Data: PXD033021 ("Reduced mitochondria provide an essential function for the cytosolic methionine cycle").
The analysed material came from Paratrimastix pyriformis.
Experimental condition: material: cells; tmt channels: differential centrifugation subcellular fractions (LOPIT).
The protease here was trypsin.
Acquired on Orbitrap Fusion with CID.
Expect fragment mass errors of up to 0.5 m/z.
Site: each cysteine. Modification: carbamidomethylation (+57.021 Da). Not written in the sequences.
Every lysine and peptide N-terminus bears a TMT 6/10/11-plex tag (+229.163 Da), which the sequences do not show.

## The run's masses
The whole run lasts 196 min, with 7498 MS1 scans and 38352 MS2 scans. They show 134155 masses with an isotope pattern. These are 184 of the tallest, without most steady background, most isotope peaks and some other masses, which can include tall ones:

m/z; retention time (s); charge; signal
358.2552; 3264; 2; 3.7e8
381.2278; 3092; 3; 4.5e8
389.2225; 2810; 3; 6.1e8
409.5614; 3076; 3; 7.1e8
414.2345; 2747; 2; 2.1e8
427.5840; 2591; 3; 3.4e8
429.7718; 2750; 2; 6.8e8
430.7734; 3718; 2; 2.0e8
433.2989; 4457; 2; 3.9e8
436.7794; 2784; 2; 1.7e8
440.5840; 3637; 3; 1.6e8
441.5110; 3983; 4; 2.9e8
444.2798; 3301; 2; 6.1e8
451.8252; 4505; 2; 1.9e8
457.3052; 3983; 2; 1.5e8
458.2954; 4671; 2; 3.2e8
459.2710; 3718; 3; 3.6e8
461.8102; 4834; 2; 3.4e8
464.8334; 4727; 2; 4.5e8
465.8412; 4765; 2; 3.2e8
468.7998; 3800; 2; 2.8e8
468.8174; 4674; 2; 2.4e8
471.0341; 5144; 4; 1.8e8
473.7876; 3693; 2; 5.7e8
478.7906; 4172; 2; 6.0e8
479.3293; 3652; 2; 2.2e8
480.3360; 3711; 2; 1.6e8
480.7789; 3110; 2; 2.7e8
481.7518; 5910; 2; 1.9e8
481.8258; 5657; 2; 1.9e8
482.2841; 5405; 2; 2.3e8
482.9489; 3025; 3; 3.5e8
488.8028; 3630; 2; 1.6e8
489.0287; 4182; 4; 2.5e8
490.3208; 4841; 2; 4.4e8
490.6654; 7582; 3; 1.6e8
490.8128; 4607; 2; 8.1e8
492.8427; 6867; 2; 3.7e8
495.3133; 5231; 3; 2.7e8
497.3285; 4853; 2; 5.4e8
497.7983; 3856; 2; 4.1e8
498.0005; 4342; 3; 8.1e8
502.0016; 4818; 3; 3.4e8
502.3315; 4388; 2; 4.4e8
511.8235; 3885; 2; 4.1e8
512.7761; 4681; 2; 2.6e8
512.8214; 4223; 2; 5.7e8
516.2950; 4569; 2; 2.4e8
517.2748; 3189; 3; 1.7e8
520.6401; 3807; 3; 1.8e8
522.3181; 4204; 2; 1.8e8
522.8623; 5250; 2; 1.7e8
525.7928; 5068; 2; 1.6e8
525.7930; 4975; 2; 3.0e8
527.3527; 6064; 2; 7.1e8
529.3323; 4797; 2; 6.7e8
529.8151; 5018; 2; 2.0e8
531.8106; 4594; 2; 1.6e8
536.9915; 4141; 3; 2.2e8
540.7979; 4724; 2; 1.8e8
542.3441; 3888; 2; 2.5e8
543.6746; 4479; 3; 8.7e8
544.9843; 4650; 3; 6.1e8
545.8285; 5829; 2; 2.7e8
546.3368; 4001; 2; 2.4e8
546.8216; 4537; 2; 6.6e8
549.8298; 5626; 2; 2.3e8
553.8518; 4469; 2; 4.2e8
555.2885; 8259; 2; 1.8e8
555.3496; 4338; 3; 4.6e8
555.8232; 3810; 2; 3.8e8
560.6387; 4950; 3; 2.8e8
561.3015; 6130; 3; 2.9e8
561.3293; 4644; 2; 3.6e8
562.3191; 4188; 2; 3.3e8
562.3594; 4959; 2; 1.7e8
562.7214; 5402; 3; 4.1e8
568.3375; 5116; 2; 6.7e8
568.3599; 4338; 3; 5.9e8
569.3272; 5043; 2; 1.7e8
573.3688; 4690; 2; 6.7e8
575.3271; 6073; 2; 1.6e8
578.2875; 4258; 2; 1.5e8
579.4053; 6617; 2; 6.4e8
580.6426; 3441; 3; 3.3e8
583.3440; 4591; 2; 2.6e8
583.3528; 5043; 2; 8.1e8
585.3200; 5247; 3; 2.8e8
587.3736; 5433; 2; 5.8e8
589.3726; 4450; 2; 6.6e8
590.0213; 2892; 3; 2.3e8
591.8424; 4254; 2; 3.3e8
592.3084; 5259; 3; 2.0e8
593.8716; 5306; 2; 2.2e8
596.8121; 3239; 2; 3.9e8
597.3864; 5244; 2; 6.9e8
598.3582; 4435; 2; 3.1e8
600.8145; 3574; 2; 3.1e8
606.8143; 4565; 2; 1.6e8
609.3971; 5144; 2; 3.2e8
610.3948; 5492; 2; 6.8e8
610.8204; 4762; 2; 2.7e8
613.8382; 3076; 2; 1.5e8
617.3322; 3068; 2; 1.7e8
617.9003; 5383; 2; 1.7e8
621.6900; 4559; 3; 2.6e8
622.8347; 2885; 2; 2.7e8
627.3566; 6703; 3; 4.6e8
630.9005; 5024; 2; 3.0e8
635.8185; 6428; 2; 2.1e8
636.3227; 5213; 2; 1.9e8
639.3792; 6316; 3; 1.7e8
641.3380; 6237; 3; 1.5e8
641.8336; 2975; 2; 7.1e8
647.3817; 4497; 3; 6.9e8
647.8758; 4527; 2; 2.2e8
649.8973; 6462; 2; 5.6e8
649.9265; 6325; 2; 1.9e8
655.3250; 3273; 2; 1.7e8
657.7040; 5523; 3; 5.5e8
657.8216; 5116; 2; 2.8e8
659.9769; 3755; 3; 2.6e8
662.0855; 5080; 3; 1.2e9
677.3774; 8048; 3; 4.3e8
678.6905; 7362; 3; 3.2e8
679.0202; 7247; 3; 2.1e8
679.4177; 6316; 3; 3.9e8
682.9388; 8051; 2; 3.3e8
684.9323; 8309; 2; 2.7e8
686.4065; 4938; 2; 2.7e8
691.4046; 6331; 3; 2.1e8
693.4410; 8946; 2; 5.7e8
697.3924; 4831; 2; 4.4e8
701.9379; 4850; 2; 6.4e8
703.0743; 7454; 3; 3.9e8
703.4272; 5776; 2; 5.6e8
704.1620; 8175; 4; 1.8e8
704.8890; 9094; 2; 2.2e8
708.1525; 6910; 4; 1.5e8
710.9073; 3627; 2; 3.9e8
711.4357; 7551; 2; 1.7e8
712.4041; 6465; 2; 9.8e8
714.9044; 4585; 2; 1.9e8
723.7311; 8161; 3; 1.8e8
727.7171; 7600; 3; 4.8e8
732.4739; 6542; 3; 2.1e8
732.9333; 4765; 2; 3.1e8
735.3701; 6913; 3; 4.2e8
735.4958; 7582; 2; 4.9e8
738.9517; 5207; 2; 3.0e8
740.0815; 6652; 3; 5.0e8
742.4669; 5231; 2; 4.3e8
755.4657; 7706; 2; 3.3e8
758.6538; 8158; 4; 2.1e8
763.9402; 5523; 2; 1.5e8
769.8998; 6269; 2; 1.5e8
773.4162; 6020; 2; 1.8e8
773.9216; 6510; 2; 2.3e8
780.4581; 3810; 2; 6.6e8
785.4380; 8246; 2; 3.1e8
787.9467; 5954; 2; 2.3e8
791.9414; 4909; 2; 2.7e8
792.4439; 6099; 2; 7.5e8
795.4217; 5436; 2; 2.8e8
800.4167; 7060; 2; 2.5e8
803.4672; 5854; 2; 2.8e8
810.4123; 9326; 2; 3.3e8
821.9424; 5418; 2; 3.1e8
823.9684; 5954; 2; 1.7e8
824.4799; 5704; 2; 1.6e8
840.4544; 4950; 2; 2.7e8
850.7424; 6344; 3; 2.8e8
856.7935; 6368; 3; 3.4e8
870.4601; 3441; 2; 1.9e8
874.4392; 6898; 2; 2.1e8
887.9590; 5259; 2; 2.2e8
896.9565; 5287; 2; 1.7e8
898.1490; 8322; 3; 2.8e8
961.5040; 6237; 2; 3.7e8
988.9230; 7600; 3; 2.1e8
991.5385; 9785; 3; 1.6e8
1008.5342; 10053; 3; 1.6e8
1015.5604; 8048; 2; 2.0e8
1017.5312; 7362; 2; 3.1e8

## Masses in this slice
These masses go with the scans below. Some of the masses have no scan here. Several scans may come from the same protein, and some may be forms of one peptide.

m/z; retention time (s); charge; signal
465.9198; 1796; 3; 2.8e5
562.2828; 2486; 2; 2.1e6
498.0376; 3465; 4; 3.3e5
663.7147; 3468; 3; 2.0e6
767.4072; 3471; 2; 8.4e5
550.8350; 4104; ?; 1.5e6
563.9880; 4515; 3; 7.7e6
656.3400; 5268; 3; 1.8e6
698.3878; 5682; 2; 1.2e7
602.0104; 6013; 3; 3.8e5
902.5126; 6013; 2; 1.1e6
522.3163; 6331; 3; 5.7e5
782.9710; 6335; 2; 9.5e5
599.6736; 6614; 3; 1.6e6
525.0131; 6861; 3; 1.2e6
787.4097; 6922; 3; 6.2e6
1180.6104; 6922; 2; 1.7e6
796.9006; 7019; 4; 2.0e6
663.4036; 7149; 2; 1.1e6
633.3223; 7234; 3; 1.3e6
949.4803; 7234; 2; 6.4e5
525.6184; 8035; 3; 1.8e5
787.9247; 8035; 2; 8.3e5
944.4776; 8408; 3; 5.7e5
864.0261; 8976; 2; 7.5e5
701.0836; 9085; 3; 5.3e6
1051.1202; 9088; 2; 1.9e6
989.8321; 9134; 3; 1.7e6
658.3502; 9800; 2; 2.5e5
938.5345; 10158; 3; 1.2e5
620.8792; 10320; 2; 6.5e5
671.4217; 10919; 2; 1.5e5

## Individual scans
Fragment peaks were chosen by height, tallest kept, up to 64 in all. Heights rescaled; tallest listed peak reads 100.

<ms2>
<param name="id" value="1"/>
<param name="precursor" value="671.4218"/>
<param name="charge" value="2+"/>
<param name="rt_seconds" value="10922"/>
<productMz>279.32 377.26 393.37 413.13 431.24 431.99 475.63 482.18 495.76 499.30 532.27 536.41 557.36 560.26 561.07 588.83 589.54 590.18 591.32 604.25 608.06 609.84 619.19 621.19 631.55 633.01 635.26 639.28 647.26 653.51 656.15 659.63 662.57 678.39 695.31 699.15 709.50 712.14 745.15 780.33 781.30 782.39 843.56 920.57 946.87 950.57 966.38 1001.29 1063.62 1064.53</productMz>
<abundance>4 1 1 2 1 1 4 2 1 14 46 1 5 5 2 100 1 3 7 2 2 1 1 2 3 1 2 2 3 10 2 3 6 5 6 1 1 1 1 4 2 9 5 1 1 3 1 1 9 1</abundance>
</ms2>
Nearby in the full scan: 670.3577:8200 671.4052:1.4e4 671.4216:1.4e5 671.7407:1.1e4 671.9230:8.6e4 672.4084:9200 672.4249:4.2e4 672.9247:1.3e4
Fragment ions: y2 279.32; b3 499.30; y5 560.26; y5 iso1 561.07; y6 647.26; precursor-H2O(2+) 662.57; b5 695.31; b6 782.39; y8 843.56; b8 950.57; b9 1063.62; b9 iso1 1064.53
Suggested sequence: VGLPVSPALLF
Reliability: confident, 99%
Other contenders: n/a

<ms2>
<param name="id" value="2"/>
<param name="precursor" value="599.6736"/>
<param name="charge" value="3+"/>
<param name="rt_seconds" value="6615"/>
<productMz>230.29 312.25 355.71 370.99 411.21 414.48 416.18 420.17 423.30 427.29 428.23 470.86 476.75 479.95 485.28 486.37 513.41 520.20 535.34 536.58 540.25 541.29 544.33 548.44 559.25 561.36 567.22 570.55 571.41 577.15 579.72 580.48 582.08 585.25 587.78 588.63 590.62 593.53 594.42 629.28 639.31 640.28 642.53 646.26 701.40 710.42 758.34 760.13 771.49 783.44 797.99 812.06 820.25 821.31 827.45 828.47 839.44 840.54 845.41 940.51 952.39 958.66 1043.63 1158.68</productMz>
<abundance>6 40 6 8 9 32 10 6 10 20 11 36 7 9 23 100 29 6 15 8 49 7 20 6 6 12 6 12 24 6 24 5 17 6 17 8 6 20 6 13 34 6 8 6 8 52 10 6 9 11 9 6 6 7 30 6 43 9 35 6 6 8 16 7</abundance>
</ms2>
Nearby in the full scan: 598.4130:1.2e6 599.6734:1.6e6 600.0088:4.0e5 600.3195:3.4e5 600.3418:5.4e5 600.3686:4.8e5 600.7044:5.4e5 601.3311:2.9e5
Fragment ions: y2 312.25; y6(2+) 355.71; y7-H2O(2+) 411.21; b2 or b7-H2O(2+) 414.48; y7(2+) 420.17; b7(2+) 423.30; y3 427.29; b8-H2O(2+) 470.86; y8(2+) 476.75; b8(2+) 479.95; a3 485.28; b3 513.41; y9(2+) 520.20; b9-H2O(2+) 535.34; y4 540.25; y4 iso1 541.29; b9(2+) 544.33; b10(2+) 579.72; b11(2+) 629.28; y5 639.31; y5 iso1 640.28; b5 701.40; y6 710.42; b6 758.34; b14(2+) 812.06; y7 839.44; y7 iso1 840.54; b7 845.41; b8-H2O 940.51; y8 952.39; b8 958.66; b10 1158.68
Suggested sequence: ALVSTGSIEAVLDHR
Reliability: confident, 99%
Other contenders: n/a

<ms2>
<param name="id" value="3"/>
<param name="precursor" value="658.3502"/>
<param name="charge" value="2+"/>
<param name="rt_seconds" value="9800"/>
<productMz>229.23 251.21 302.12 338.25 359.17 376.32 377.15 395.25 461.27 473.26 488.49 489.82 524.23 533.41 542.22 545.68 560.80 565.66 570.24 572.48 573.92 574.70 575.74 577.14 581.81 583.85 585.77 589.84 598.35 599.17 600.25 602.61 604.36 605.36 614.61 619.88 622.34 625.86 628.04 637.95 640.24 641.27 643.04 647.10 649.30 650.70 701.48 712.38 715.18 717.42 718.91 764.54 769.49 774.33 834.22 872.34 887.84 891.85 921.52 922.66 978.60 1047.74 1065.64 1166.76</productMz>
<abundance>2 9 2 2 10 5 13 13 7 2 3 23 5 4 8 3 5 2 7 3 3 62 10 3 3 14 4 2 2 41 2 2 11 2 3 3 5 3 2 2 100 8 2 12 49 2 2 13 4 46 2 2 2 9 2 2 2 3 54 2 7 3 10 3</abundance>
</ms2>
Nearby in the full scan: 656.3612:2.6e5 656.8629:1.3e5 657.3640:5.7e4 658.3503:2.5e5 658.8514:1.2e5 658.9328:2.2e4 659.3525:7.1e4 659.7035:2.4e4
Fragment ions: y2 251.21; y3 338.25; b1 or y4-H2O 377.15; y4 395.25; b2-H2O 473.26; y5-H2O 524.23; y5 542.22; y6 599.17; y6 iso1 600.25; b3 604.36; b3 iso1 605.36; precursor-H2O(2+) 649.30; y7 712.38; b4 717.42; b5 774.33; b6 921.52; b6 iso1 922.66; b7 978.60; b8 1065.64; b9 1166.76
Suggested sequence: FNIIGFGSTM
Reliability: confident, 99%
Other contenders: n/a

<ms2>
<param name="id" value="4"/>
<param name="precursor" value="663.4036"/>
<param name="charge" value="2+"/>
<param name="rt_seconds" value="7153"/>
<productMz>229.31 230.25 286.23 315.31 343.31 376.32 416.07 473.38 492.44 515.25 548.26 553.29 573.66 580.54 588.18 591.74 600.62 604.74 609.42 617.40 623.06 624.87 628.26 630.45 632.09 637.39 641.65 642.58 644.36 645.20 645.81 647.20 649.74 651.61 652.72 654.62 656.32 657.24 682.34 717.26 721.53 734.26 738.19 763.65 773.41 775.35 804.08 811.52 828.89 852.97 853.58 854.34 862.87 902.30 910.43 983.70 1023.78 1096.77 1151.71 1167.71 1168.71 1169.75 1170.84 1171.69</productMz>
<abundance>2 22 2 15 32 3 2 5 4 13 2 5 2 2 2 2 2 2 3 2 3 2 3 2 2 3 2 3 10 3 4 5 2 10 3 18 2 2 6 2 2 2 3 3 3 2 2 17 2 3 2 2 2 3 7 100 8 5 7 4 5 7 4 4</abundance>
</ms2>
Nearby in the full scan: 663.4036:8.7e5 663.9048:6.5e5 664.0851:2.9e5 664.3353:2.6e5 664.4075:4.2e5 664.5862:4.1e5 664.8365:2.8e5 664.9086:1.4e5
Fragment ions: y2-NH3 286.23; a1 315.31; b1 343.31; y3 416.07; y8(2+) 492.44; y4 515.25; b3 553.29; y5 644.36; y5 iso1 645.20; precursor-H2O(2+) 654.62; b4 682.34; y6 773.41; b5 811.52; b6 910.43; y8 983.70; b7 1023.78; b8 1151.71
Suggested sequence: LPLEEVLQR
Reliability: confident, 99%
Other contenders: n/a

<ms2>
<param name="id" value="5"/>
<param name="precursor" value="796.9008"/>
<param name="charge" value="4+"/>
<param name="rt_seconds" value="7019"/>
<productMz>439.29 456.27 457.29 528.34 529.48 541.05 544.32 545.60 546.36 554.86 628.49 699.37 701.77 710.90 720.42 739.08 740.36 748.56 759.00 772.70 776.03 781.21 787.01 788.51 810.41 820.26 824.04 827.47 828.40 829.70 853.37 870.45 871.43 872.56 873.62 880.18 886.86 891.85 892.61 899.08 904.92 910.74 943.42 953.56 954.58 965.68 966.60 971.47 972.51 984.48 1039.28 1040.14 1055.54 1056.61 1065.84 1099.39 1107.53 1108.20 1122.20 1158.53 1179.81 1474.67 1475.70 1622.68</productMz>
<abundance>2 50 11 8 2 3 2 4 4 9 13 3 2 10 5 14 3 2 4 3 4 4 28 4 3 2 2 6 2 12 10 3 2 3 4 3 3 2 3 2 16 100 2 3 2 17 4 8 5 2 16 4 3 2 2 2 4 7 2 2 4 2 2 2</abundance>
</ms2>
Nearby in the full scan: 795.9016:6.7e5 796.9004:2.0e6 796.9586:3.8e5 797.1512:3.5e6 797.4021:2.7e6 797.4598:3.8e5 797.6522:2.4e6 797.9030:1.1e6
Fragment ions: y4 456.27; b3 528.34; b3 iso1 529.48; b8(2+) 554.86; b9(2+) or y6 628.49; y7 699.37; b16(3+) 710.90; y13(2+) 720.42; y19(3+) 739.08; b11(2+) 759.00; b18(3+) 787.01; y8 827.47; y8 iso1 828.40; b19(3+) 829.70; b20(3+) or b6-NH3 853.37; b6 870.45; b6 iso1 871.43; b13(2+) 873.62; y16(2+) 891.85; b7-H2O 953.56; b7-H2O iso1 954.58; y17(2+) 965.68; b7 971.47; b7 iso1 972.51; y18(2+) 1039.28; y10 1055.54; y19(2+) 1107.53; b17(2+) 1122.20
Suggested sequence: NLAPNMTHFFNNDRLDLDQAGDPALR
Reliability: confident, 99%
Other contenders: n/a

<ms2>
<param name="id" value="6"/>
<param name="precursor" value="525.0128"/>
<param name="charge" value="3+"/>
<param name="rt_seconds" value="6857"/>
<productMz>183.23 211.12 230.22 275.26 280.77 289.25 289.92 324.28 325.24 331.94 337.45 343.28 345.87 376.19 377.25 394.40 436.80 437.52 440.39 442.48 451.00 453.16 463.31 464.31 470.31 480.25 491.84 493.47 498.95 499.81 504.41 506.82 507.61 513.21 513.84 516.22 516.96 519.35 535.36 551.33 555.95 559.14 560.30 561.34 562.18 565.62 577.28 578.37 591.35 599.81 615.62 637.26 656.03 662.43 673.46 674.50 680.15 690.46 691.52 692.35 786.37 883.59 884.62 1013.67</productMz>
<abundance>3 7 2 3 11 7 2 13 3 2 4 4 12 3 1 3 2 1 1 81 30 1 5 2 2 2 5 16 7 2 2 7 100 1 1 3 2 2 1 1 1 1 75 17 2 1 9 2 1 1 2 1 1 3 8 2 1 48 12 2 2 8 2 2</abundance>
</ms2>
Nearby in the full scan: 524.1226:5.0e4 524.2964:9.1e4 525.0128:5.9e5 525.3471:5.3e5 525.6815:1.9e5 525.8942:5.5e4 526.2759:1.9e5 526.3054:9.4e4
Fragment ions: y3(2+) 280.77; b3(2+) 289.25; y4(2+) 337.45; b1 343.28; b4(2+) 345.87; y1 376.19; y6(2+) 442.48; b6(2+) 451.00; y2 463.31; y2 iso1 464.31; b7(2+) 507.61; y3 560.30; y3 iso1 561.34; b3 577.28; b3 iso1 578.37; a4 662.43; y4 673.46; y4 iso1 674.50; b4 690.46; b4 iso1 691.52; y6 883.59; y6 iso1 884.62; b7 1013.67
Suggested sequence: LPHIPLLPSK
Reliability: confident, 99%
Other contenders: n/a

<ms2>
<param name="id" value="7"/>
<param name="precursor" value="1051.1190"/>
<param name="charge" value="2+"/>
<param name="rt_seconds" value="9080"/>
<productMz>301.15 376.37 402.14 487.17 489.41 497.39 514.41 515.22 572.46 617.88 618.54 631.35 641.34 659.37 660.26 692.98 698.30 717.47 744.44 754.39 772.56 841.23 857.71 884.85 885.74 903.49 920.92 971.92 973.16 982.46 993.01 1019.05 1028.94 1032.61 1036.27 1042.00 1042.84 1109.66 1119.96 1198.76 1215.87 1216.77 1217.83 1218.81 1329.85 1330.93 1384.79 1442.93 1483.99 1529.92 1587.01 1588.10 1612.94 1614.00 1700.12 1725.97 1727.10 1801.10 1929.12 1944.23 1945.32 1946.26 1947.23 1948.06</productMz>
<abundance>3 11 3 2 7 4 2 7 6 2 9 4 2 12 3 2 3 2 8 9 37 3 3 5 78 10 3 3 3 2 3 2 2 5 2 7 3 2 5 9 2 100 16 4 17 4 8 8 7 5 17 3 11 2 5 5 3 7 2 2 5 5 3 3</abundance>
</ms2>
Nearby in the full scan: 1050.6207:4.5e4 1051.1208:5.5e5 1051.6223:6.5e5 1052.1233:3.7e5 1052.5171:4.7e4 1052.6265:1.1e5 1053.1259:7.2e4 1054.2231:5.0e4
Fragment ions: b1 301.15; y1 376.37; y2 489.41; b3-H2O 497.39; b4 572.46; y3 618.54; b5-H2O 641.34; b5 659.37; b5 iso1 660.26; y4 717.47; b6-H2O 754.39; b6 772.56; a7 857.71; b7 885.74; y5 903.49; y6 1032.61; b10 1198.76; y8 1216.77; y8 iso1 1217.83; y9 1329.85; y9 iso1 1330.93; b11 1384.79; y10 1442.93; b12 1483.99; y11 1529.92; y12 1587.01; y12 iso1 1588.10; b13 1612.94; b13 iso1 1614.00; y13 1700.12; b14 1725.97; b14 iso1 1727.10; y14 1801.10
Suggested sequence: ATIGSLLPSEWVEIK
Reliability: confident, 99%
Other contenders: n/a

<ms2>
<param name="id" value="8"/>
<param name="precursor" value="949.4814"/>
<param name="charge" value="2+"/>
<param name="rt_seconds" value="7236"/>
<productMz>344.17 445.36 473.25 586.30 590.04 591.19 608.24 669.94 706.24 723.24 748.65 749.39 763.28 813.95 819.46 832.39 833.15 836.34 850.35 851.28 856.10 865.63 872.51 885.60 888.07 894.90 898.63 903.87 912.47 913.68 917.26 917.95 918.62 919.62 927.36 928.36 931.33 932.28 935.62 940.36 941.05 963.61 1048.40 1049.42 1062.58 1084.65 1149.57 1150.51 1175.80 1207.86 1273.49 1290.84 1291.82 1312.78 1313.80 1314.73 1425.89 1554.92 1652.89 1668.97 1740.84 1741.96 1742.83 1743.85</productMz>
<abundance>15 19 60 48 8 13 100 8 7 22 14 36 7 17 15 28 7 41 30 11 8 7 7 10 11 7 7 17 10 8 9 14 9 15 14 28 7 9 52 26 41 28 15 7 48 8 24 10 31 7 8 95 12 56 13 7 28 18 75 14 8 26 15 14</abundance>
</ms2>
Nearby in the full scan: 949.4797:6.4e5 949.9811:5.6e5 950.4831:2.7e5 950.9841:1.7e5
Fragment ions: b1 344.17; a2 445.36; b2 473.25; b3 586.30; y5-NH3 591.19; y5 608.24; y6-NH3 706.24; y6 723.24; b4 749.39; b5-H2O 832.39; y7 836.34; b5 850.35; b5 iso1 851.28; y8 935.62; precursor-H2O(2+) 940.36; b6 963.61; y9 1048.40; y9 iso1 1049.42; b7 1062.58; y10 1149.57; y10 iso1 1150.51; b8 1175.80; b9 1290.84; b9 iso1 1291.82; y11 1312.78; y11 iso1 1313.80; y12 1425.89; y13 1554.92; b12 1652.89
Suggested sequence: NEIYTIVLDCSDAR
Reliability: confident, 99%
Other contenders: n/a

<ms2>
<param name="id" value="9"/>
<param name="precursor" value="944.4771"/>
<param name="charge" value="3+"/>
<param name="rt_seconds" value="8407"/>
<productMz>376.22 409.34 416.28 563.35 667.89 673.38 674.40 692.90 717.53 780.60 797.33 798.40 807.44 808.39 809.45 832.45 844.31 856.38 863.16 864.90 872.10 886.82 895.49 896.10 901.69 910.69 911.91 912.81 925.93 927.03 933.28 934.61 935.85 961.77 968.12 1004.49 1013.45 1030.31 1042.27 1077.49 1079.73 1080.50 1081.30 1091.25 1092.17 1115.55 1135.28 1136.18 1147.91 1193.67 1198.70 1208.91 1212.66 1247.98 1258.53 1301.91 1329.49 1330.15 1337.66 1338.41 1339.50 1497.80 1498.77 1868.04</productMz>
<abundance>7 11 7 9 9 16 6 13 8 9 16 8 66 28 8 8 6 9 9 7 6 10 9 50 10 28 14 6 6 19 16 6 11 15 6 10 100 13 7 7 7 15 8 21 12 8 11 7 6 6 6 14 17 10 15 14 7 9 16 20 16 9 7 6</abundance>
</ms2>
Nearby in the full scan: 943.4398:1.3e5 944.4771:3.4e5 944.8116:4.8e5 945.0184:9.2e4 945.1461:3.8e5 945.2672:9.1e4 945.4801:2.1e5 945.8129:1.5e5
Fragment ions: y3 409.34; b2 416.28; b3 563.35; b10(2+) 667.89; b5 797.33; b5 iso1 798.40; y7 807.44; y7 iso1 808.39; b6 910.69; y17(2+) 961.77; b16(2+) 1013.45; b18(2+) 1091.25; y20(2+) 1135.28; b19(2+) 1147.91; y21(2+) 1208.91; b21(2+) 1247.98; y22(2+) 1258.53; b22(2+) 1329.49; y13 1497.80; y13 iso1 1498.77
Suggested sequence: SVFSFLPGNRPCNGFDGVLEAYR
Reliability: confident, 98%
Other contenders: n/a

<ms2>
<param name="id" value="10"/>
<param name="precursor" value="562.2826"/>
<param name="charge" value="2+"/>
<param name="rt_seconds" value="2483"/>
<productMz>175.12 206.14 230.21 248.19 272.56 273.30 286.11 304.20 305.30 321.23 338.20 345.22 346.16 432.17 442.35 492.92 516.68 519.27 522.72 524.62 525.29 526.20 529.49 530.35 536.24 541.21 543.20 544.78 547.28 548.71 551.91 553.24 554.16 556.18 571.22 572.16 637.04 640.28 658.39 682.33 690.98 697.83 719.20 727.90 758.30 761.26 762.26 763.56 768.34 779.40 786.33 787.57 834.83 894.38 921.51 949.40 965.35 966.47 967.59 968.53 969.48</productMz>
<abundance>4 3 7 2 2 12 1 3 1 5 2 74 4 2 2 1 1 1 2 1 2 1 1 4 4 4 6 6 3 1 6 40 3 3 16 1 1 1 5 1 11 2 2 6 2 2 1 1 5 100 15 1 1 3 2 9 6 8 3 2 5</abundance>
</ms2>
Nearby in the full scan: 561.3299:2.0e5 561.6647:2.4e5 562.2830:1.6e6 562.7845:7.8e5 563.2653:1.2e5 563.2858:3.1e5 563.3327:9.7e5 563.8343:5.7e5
Fragment ions: y1 175.12; y2-NH3 321.23; y2 338.20; b1 345.22; y4-NH3 536.24; a3 543.20; b3 571.22; b3 iso1 572.16; b4 658.39; y6-H2O 761.26; b5-H2O 768.34; y6 779.40; b5 786.33; b6 949.40
Suggested sequence: DPESQYR
Reliability: confident, 99%
Other contenders: n/a

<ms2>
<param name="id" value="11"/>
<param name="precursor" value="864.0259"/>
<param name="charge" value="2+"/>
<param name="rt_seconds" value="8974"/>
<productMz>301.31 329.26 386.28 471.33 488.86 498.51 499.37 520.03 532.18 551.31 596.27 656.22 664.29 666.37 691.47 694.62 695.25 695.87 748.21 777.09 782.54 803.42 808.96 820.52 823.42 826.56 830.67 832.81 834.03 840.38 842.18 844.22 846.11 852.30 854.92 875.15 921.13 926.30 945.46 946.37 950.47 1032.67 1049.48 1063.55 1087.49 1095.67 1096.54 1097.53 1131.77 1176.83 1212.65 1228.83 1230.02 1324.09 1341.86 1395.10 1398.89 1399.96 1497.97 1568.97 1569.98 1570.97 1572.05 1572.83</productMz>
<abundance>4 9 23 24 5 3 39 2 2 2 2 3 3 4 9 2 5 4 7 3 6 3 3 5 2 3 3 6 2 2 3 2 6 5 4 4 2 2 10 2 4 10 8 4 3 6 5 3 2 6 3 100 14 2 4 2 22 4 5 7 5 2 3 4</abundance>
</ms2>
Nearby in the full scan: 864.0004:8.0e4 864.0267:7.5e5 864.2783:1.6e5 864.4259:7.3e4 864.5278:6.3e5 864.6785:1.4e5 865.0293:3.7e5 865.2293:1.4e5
Relative to scan 1, the neutral mass is about 385.21 Da heavier. The peaks in common include that scan's b3, b6 and b8. Shifted by that mass: that scan's y2 to 664.29 (y6 here), y5 to 945.46 (y9 here), y6 to 1032.67 (y10 here), y8 to 1228.83 (y12 here).
Fragment ions: a1 301.31; b1 329.26; b2 386.28; a3 471.33; b3 499.37; y5 551.31; y6 664.29; b6 782.54; y9 945.46; y9 iso1 946.37; b8 950.47; y10 1032.67; y11 1131.77; b10 1176.83; y12 1228.83; y12 iso1 1230.02; y13 1341.86; y14 1398.89; y14 iso1 1399.96
Suggested sequence: VGLPVSPALLFAGTR
Reliability: confident, 99%
Other contenders: n/a

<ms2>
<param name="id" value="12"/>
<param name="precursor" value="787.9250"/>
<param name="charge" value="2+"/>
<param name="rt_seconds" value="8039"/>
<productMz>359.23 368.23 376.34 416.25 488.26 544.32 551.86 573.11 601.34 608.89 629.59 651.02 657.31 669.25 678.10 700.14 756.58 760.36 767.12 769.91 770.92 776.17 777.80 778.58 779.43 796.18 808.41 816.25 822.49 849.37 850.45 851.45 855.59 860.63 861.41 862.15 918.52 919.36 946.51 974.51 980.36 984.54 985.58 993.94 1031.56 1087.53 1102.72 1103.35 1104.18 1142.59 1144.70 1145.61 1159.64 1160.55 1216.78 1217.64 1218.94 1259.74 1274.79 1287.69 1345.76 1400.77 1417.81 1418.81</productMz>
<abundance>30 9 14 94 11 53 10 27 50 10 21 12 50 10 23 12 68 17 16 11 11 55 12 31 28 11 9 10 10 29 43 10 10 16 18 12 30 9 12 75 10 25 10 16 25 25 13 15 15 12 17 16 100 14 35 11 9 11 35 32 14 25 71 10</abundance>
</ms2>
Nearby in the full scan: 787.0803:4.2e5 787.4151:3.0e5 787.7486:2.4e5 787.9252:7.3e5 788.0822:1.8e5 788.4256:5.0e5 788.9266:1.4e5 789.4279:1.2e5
Fragment ions: y3 359.23; b2 416.25; y4 488.26; b3 544.32; y5 601.34; b4 657.31; a5 760.36; precursor-H2O(2+) 778.58; y8 918.52; y8 iso1 919.36; a7 946.51; b7 974.51; y9 1031.56; b8 1087.53; y10-NH3 1142.59; y10 1159.64; y10 iso1 1160.55; b9 1216.78; b9 iso1 1217.64; y11 1274.79; b10 1287.69; b11 1400.77
Suggested sequence: ADQIMGELEALR
Reliability: confident, 99%
Other contenders: n/a

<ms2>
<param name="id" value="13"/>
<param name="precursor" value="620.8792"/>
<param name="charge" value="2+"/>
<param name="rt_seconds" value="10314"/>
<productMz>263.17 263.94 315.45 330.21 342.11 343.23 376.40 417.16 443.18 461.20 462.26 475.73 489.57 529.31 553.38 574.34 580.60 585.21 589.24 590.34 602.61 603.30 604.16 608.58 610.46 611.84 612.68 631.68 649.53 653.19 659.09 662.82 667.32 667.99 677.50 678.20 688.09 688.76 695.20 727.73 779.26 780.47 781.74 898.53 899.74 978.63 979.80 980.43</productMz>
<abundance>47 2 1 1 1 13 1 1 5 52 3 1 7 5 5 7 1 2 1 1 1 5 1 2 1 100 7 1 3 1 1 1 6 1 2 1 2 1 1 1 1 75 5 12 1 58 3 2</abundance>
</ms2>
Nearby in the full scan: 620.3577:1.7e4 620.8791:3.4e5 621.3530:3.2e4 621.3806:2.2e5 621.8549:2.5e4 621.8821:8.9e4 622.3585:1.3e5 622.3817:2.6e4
Fragment ions: y2 263.17; b1 343.23; y4-H2O 443.18; y4 461.20; y4 iso1 462.26; b3 553.38; y5 574.34; precursor-H2O(2+) 611.84; b4-H2O 649.53; b4 667.32; b5 780.47; y8 898.53; b7 978.63; b7 iso1 979.80
Suggested sequence: IPLNLPTPF
Reliability: confident, 99%
Other contenders: n/a

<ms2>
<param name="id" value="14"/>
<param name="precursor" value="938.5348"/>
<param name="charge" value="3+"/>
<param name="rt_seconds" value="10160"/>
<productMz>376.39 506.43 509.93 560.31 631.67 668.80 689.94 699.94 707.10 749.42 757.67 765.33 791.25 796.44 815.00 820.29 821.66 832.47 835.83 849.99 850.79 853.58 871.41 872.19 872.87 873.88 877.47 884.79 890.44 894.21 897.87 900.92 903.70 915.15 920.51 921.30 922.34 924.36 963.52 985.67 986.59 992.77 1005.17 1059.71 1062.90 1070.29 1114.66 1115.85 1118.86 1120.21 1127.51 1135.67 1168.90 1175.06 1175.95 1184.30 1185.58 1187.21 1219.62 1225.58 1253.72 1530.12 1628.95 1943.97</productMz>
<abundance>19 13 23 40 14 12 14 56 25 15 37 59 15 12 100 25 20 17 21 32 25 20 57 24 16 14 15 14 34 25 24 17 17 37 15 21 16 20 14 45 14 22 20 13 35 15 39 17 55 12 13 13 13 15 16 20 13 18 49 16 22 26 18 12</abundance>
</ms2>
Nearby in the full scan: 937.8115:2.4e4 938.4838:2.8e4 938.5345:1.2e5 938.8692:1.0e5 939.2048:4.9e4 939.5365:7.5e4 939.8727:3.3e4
Fragment ions: y1 376.39; y3 560.31; b12(2+) 765.33; b13(2+) 815.00; b6-NH3 832.47; y6-H2O 853.58; y6 871.41; y14(2+) 897.87; b15(2+) 915.15; y7 985.67; y7 iso1 986.59; y8 1114.66; y8 iso1 1115.85; b19-H2O(2+) 1118.86; b19(2+) 1127.51; y20(2+) 1168.90; b20-H2O(2+) 1175.06; b20(2+) 1184.30; y9 1185.58; b21(2+) 1219.62; b10 1253.72; b13 1628.95
Suggested sequence: TFNISGLGFSYLVAENPTILAK
Reliability: fairly confident, 90%
Other contenders: n/a

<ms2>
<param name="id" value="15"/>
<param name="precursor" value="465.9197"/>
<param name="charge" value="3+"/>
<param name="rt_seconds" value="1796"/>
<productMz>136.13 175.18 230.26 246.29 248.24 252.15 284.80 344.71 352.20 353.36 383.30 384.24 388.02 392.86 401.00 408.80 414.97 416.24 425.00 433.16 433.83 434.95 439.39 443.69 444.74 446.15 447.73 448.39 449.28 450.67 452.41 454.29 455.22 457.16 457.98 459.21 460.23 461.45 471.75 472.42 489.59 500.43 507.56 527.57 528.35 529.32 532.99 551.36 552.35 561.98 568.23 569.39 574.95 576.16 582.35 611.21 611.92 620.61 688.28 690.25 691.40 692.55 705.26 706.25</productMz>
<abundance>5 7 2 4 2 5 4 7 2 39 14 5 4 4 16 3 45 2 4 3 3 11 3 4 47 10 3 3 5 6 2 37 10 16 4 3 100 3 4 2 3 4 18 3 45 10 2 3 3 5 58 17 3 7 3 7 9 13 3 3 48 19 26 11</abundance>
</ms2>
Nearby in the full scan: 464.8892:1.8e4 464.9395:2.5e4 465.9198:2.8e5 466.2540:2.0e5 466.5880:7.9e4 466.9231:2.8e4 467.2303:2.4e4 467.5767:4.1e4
Fragment ions: imm Y 136.13; y1 175.18; y2 246.29; y6(2+) 353.36; y3 383.30; y3 iso1 384.24; b5(2+) 414.97; y7(2+) 434.95; y4 454.29; y4 iso1 455.22; precursor-H2O(3+) 460.23; b7(2+) 507.56; b3 528.35; b3 iso1 529.32; y5 568.23; y5 iso1 569.39; b4 691.40; b4 iso1 692.55; y6 705.26; y6 iso1 706.25
Suggested sequence: ANIYHNAHAR
Reliability: confident, 99%
Other contenders: n/a

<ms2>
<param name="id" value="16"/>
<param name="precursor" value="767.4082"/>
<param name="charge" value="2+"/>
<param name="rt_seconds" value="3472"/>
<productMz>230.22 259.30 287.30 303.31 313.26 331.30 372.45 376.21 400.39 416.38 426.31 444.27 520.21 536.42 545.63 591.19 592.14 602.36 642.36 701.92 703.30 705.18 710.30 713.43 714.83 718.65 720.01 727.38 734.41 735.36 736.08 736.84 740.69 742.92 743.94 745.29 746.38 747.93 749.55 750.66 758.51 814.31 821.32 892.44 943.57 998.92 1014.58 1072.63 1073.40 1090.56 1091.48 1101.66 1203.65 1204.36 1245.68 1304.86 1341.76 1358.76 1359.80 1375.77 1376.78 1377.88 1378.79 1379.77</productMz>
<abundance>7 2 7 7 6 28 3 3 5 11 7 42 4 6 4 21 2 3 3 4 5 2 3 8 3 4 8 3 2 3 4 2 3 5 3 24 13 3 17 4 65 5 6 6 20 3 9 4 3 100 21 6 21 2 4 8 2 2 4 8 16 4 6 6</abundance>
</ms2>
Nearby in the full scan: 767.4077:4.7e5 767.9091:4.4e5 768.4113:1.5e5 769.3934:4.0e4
Fragment ions: a1 303.31; b1 331.30; y3 376.21; a2 416.38; b2-H2O 426.31; b2 444.27; y5 520.21; y6 591.19; y6 iso1 592.14; y12(2+) 602.36; b4 642.36; y7-NH3 703.30; b5 713.43; precursor-H2O(2+) 758.51; y8 821.32; y9 892.44; b7 943.57; b8 1014.58; y11 1090.56; y11 iso1 1091.48; b9 1101.66; y12 1203.65; b11 1245.68; b12-H2O 1341.76; b12 1359.80
Suggested sequence: TLPTATEASGSNR
Reliability: confident, 99%
Other contenders: n/a

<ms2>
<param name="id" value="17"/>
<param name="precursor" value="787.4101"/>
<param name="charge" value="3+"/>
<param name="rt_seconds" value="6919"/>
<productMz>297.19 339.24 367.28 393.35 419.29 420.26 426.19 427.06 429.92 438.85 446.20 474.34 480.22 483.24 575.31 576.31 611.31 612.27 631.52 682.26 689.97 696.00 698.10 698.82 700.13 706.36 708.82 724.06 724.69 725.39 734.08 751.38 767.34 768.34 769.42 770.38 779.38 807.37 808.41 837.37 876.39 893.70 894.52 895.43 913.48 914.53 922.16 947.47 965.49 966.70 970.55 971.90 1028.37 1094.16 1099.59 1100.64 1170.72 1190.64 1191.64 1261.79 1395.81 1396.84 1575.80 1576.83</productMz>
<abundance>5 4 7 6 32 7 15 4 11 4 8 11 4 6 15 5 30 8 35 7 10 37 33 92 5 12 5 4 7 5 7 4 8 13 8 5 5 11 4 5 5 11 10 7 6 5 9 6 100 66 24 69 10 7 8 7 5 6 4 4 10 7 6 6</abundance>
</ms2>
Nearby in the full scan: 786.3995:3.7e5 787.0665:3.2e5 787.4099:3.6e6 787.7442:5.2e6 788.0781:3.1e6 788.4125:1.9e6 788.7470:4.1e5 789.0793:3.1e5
Fragment ions: y7(2+) 393.35; y3 419.29; y3 iso1 420.26; b2 446.20; y5 575.31; y5 iso1 576.31; b10(2+) 631.52; b11(2+) 696.00; y13(2+) 698.82; b4 706.36; y14(2+) 734.08; y15-H2O(2+) or y7-NH3 768.34; b5 807.37; b5 iso1 808.41; b6-H2O 876.39; b15(2+) 893.70; b16(2+) 922.16; b7-H2O 947.47; b7 965.49; y9 970.55; b17(2+) 971.90; b18(2+) 1028.37; y10 1099.59; y10 iso1 1100.64; y11 1170.72; b9 1190.64; b9 iso1 1191.64; y13 1395.81; y13 iso1 1396.84; b13 1575.80; b13 iso1 1576.83
Suggested sequence: DTPYTSAPQAEGQPLGVLMR
Reliability: confident, 99%
Other contenders: n/a

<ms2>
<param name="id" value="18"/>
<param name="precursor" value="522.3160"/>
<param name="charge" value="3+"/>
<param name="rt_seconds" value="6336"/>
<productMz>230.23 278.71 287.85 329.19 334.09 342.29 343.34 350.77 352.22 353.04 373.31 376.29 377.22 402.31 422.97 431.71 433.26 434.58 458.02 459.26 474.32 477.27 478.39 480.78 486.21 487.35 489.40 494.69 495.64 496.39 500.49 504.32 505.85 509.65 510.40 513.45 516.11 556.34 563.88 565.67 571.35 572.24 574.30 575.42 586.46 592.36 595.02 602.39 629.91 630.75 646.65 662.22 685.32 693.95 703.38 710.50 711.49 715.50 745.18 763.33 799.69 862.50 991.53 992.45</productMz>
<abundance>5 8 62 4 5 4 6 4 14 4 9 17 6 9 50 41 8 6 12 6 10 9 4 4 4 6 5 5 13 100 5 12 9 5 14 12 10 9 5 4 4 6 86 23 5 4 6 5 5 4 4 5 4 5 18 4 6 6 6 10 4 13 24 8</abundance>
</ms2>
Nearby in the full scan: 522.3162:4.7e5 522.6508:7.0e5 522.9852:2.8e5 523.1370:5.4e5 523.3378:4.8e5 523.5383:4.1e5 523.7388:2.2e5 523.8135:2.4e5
Fragment ions: y3(2+) 287.85; y4(2+) 352.22; b5-H2O(2+) 373.31; y1 376.29; b6-H2O(2+) 422.97; b6(2+) 431.71; y2 477.27; y2 iso1 478.39; b7(2+) 496.39; y3-H2O 556.34; y3 574.30; y3 iso1 575.42; y9(2+) 595.02; y4 703.38; b5 763.33; b6 862.50; b7 991.53; b7 iso1 992.45
Suggested sequence: FALTTVEPTK
Reliability: confident, 99%
Other contenders: n/a

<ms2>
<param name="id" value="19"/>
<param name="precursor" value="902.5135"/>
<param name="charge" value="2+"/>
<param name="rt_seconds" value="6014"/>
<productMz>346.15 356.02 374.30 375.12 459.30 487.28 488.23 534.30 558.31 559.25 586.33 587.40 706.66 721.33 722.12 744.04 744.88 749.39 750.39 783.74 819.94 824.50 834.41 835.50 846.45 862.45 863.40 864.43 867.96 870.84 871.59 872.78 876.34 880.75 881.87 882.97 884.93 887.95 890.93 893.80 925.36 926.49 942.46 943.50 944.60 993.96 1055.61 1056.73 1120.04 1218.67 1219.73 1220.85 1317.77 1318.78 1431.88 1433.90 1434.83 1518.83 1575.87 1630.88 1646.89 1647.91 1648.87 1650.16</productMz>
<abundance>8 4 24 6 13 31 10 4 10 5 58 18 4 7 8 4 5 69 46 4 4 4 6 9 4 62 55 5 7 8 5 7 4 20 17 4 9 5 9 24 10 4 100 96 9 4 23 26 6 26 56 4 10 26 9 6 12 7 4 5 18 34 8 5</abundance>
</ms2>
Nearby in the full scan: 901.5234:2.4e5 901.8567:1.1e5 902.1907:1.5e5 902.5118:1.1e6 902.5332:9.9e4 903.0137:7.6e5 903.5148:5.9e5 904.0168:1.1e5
Fragment ions: a2 346.15; b2 374.30; b2 iso1 375.12; a3 459.30; b3 487.28; b3 iso1 488.23; a4 558.31; b4 586.33; b4 iso1 587.40; a5 721.33; b5 749.39; a6 834.41; b6 862.45; precursor-H2O(2+) 893.80; y9-NH3 925.36; y9-NH3 iso1 926.49; y9 942.46; y10 1055.61; y11 1218.67; y12 1317.77; b12 1433.90
Suggested sequence: GSLVYIPTGSTQPVR
Reliability: confident, 99%
Other contenders: n/a

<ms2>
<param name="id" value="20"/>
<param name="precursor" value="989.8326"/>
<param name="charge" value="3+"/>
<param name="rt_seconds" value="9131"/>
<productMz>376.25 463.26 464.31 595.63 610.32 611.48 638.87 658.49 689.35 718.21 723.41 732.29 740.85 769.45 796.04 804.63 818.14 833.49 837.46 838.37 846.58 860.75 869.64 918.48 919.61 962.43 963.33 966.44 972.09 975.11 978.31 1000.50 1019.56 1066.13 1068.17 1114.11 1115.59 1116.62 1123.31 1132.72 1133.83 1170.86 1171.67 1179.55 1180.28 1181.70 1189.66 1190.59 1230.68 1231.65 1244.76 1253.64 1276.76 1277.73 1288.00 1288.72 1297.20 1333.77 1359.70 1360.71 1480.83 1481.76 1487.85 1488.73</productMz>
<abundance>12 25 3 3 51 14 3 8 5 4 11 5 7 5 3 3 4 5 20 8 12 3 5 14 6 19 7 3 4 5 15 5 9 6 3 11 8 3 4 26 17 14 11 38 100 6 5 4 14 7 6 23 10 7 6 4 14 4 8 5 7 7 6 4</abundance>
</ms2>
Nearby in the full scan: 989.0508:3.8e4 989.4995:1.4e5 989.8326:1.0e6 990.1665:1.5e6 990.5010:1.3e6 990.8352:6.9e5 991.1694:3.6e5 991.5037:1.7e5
Fragment ions: y1 376.25; y2 463.26; y2 iso1 464.31; y3 610.32; y3 iso1 611.48; b11-H2O(2+) 658.49; y4 723.41; b12(2+) 740.85; b13(2+) 769.45; b14-H2O(2+) 796.04; y12(2+) 818.14; b5 833.49; y5 837.46; y5 iso1 838.37; y13(2+) 846.58; b15(2+) 869.64; y15(2+) 918.48; b6 962.43; b6 iso1 963.33; y16(2+) 975.11; y6 1000.50; b7 1019.56; b18(2+) 1066.13; y18(2+) 1068.17; b19-H2O(2+) 1114.11; b8 1132.72; b8 iso1 1133.83; b20-H2O(2+) 1170.86; b20(2+) 1179.55; b9 1189.66; b9 iso1 1190.59; y8 1230.68; y8 iso1 1231.65; b10 1276.76; b10 iso1 1277.73; b11 1333.77; y9 1359.70; y9 iso1 1360.71; b12 1480.83; b12 iso1 1481.76; y11 1487.85; y11 iso1 1488.73
Suggested sequence: LFNQTEGLGSGFGAEDDYNIFSK
Reliability: confident, 99%
Other contenders: n/a

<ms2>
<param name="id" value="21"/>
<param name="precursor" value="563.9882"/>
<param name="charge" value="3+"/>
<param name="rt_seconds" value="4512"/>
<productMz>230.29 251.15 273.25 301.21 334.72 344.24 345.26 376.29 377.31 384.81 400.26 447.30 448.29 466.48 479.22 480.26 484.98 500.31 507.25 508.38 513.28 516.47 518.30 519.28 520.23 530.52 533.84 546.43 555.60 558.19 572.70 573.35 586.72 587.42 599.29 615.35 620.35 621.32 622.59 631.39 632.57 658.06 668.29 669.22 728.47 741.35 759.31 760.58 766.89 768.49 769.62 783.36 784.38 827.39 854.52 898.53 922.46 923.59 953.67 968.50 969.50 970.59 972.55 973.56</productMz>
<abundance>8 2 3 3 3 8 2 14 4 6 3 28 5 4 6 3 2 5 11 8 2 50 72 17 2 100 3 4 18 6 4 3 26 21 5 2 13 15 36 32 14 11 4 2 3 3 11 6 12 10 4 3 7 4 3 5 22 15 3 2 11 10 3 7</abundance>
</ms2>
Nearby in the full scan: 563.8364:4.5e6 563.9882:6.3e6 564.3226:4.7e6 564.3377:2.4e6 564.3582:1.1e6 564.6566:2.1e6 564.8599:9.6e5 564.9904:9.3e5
Fragment ions: y1 376.29; y1 iso1 377.31; y5(2+) 384.81; y2 447.30; y2 iso1 448.29; y6(2+) 466.48; y3 518.30; y3 iso1 519.28; b7(2+) 530.52; y7(2+) 546.43; b8(2+) 586.72; b4 599.29; b9(2+) 622.59; y4 631.39; y4 iso1 632.57; b10(2+) 658.06; b5-H2O 741.35; b5 759.31; y5 768.49; y5 iso1 769.62; b6 922.46; b6 iso1 923.59
Suggested sequence: GVNVCYHLAAK
Reliability: confident, 99%
Other contenders: n/a

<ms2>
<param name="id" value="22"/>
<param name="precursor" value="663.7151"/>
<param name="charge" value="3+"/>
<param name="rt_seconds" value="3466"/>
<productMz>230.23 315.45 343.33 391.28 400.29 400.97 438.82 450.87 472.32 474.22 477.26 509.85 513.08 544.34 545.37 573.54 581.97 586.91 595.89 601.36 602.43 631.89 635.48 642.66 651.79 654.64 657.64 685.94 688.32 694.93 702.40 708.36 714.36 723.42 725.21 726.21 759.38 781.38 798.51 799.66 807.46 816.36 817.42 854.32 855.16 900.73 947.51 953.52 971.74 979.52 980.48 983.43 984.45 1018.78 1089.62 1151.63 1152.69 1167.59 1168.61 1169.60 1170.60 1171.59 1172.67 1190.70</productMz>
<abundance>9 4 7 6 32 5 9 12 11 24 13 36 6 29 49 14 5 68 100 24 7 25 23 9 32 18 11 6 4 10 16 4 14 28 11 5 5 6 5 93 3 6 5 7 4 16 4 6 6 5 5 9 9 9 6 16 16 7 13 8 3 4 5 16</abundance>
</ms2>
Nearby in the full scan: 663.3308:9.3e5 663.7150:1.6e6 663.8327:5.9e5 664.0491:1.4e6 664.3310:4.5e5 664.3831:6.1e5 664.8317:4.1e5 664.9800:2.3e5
Fragment ions: y6(2+) 400.29; b7(2+) 438.82; y7(2+) 450.87; b8(2+) 474.22; b9(2+) 509.85; y3 544.34; b10(2+) 545.37; b11-H2O(2+) 586.91; b11(2+) 595.89; y4 601.36; y4 iso1 602.43; b12-H2O(2+) 635.48; b13-H2O(2+) 685.94; b13(2+) 694.93; y5 702.40; b5 708.36; b14-H2O(2+) 714.36; b14(2+) 723.42; b16-H2O(2+) 798.51; y6 799.66; b16(2+) 807.46; y7 900.73; b8 947.51; y8 971.74; b9 1018.78; b10 1089.62; b11-H2O 1172.67; b11 1190.70
Suggested sequence: HANVGPAAAATPTGPAK
Reliability: confident, 99%
Other contenders: n/a

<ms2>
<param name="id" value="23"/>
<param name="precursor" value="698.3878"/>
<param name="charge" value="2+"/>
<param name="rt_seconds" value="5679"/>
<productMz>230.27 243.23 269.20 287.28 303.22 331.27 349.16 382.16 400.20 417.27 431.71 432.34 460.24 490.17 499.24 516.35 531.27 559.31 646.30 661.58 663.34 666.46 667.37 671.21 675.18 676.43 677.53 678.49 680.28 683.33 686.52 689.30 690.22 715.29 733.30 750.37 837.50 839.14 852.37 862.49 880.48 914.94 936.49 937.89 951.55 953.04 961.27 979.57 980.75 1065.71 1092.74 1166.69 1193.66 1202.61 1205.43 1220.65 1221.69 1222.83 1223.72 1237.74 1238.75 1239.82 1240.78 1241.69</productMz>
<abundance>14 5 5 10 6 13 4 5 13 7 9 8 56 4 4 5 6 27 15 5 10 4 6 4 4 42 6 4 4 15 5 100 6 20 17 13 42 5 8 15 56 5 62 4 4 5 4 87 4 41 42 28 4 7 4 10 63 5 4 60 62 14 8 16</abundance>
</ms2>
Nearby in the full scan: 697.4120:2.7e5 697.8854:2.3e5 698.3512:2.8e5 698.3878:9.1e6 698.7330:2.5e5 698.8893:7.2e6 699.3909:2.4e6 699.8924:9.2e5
Fragment ions: a1 303.22; b1 331.27; y3-NH3 400.20; y3 417.27; a2 432.34; b2 460.24; y4-NH3 499.24; y4 516.35; a3 531.27; b3 559.31; b4 646.30; y5 663.34; precursor-H2O(2+) 689.30; b5 733.30; y6 750.37; y7 837.50; b6-H2O 862.49; b6 880.48; y8 936.49; a7 951.55; b7 979.57; b7 iso1 980.75; y9 1065.71; b8 1092.74; a9 1193.66; b9 1221.69; b9 iso1 1222.83
Suggested sequence: TEVSSFVLER
Reliability: confident, 99%
Other contenders: n/a

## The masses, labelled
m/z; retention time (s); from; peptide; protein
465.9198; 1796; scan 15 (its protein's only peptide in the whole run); ANIYHNAHAR; Transformation/transcription domain-associated protein (A0ABQ8URJ0) (rests on one peptide)
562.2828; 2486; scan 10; DPESQYR; Pregnancy-associated plasma protein A (A0ABQ8UCF1)
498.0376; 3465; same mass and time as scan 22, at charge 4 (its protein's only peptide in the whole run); HANVGPAAAATPTGPAK; WW domain-containing protein (A0ABQ8UL73) (rests on one peptide)
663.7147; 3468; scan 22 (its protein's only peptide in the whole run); HANVGPAAAATPTGPAK; WW domain-containing protein (A0ABQ8UL73) (rests on one peptide)
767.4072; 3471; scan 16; TLPTATEASGSNR; Uncharacterized protein (A0ABQ8UN03)
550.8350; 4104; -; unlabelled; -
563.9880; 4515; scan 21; GVNVCYHLAAK; 3-beta hydroxysteroid dehydrogenase (A0ABQ8UQW1)
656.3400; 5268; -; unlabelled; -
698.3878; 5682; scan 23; TEVSSFVLER; Pregnancy-associated plasma protein A (A0ABQ8UCF1)
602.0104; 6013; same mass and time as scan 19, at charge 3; GSLVYIPTGSTQPVR; Uncharacterized protein (A0ABQ8UE93)
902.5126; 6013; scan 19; GSLVYIPTGSTQPVR; Uncharacterized protein (A0ABQ8UE93)
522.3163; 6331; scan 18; FALTTVEPTK; Mast cell surface antigen-1 (A0ABQ8UVW8)
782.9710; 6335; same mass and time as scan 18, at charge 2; FALTTVEPTK; Mast cell surface antigen-1 (A0ABQ8UVW8)
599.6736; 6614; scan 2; ALVSTGSIEAVLDHR; 3-beta hydroxysteroid dehydrogenase (A0ABQ8UQW1)
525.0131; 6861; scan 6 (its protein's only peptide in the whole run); LPHIPLLPSK; Transcription factor CBF/NF-Y/archaeal histone domain-containing protein (A0ABQ8UPN5) (rests on one peptide)
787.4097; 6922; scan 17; DTPYTSAPQAEGQPLGVLMR; Mast cell surface antigen-1 (A0ABQ8UVW8)
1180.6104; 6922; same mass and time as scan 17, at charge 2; DTPYTSAPQAEGQPLGVLMR; Mast cell surface antigen-1 (A0ABQ8UVW8)
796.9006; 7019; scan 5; NLAPNMTHFFNNDRLDLDQAGDPALR; Mast cell surface antigen-1 (A0ABQ8UVW8)
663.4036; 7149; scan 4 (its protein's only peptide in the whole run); LPLEEVLQR; Rho GTPase-activating protein 15 (A0ABQ8UTR5) (rests on one peptide)
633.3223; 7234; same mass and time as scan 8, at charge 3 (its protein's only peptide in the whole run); NEIYTIVLDCSDAR; ADP-ribosylation/crystallin J1 (A0ABQ8UE06) (rests on one peptide)
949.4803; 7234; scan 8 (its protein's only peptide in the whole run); NEIYTIVLDCSDAR; ADP-ribosylation/crystallin J1 (A0ABQ8UE06) (rests on one peptide)
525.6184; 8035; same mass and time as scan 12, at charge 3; ADQIMGELEALR; Uncharacterized protein (A0ABQ8UE93)
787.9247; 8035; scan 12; ADQIMGELEALR; Uncharacterized protein (A0ABQ8UE93)
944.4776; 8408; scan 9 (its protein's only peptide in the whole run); SVFSFLPGNRPCNGFDGVLEAYR; E3 ubiquitin-protein ligase RGLG5 (A0ABQ8UHZ7) (rests on one peptide)
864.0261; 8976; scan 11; VGLPVSPALLFAGTR; Uncharacterized protein (A0ABQ8UTG5)
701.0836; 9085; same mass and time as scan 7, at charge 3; ATIGSLLPSEWVEIK; Mast cell surface antigen-1 (A0ABQ8UVW8)
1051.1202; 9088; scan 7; ATIGSLLPSEWVEIK; Mast cell surface antigen-1 (A0ABQ8UVW8)
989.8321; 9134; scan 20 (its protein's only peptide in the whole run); LFNQTEGLGSGFGAEDDYNIFSK; SNW/SKI-interacting protein A (A0ABQ8UUV9) (rests on one peptide)
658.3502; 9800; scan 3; FNIIGFGSTM; Mast cell surface antigen-1 (A0ABQ8UVW8)
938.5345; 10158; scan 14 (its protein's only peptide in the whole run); TFNISGLGFSYLVAENPTILAK; cysteine-S-conjugate beta-lyase (A0ABQ8UGI6) (rests on one peptide)
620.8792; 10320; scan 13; IPLNLPTPF; Uncharacterized protein (A0ABQ8UN03)
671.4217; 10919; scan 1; VGLPVSPALLF; Uncharacterized protein (A0ABQ8UTG5)

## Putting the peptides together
- Scans 1 and 11: 2 peptides of Uncharacterized protein (PAPYR_1069, A0ABQ8UTG5). These scans cover residues 170-184 of its 264 residues.
- Scans 2 and 21: 2 peptides of 3-beta hydroxysteroid dehydrogenase (PAPYR_2135, A0ABQ8UQW1). These scans cover residues 70-80 and 113-127 of its 483 residues.
- Scans 3, 5, 7, 17 and 18: 5 peptides of Mast cell surface antigen-1 (PAPYR_2747, A0ABQ8UVW8). These scans cover residues 112-126, 147-172, 199-208, 309-318 and 502-521 of its 966 residues.
- Scans 10 and 23: 2 peptides of Pregnancy-associated plasma protein A (PAPYR_7678, A0ABQ8UCF1). These scans cover residues 285-291 and 521-530 of its 917 residues.
- Scans 12 and 19: 2 peptides of Uncharacterized protein (PAPYR_8951, A0ABQ8UE93). These scans cover residues 35-46 and 236-250 of its 864 residues.
- Scans 13 and 16: 2 peptides of Uncharacterized protein (PAPYR_3567, A0ABQ8UN03). These scans cover residues 1475-1483 and 1497-1509 of its 2129 residues.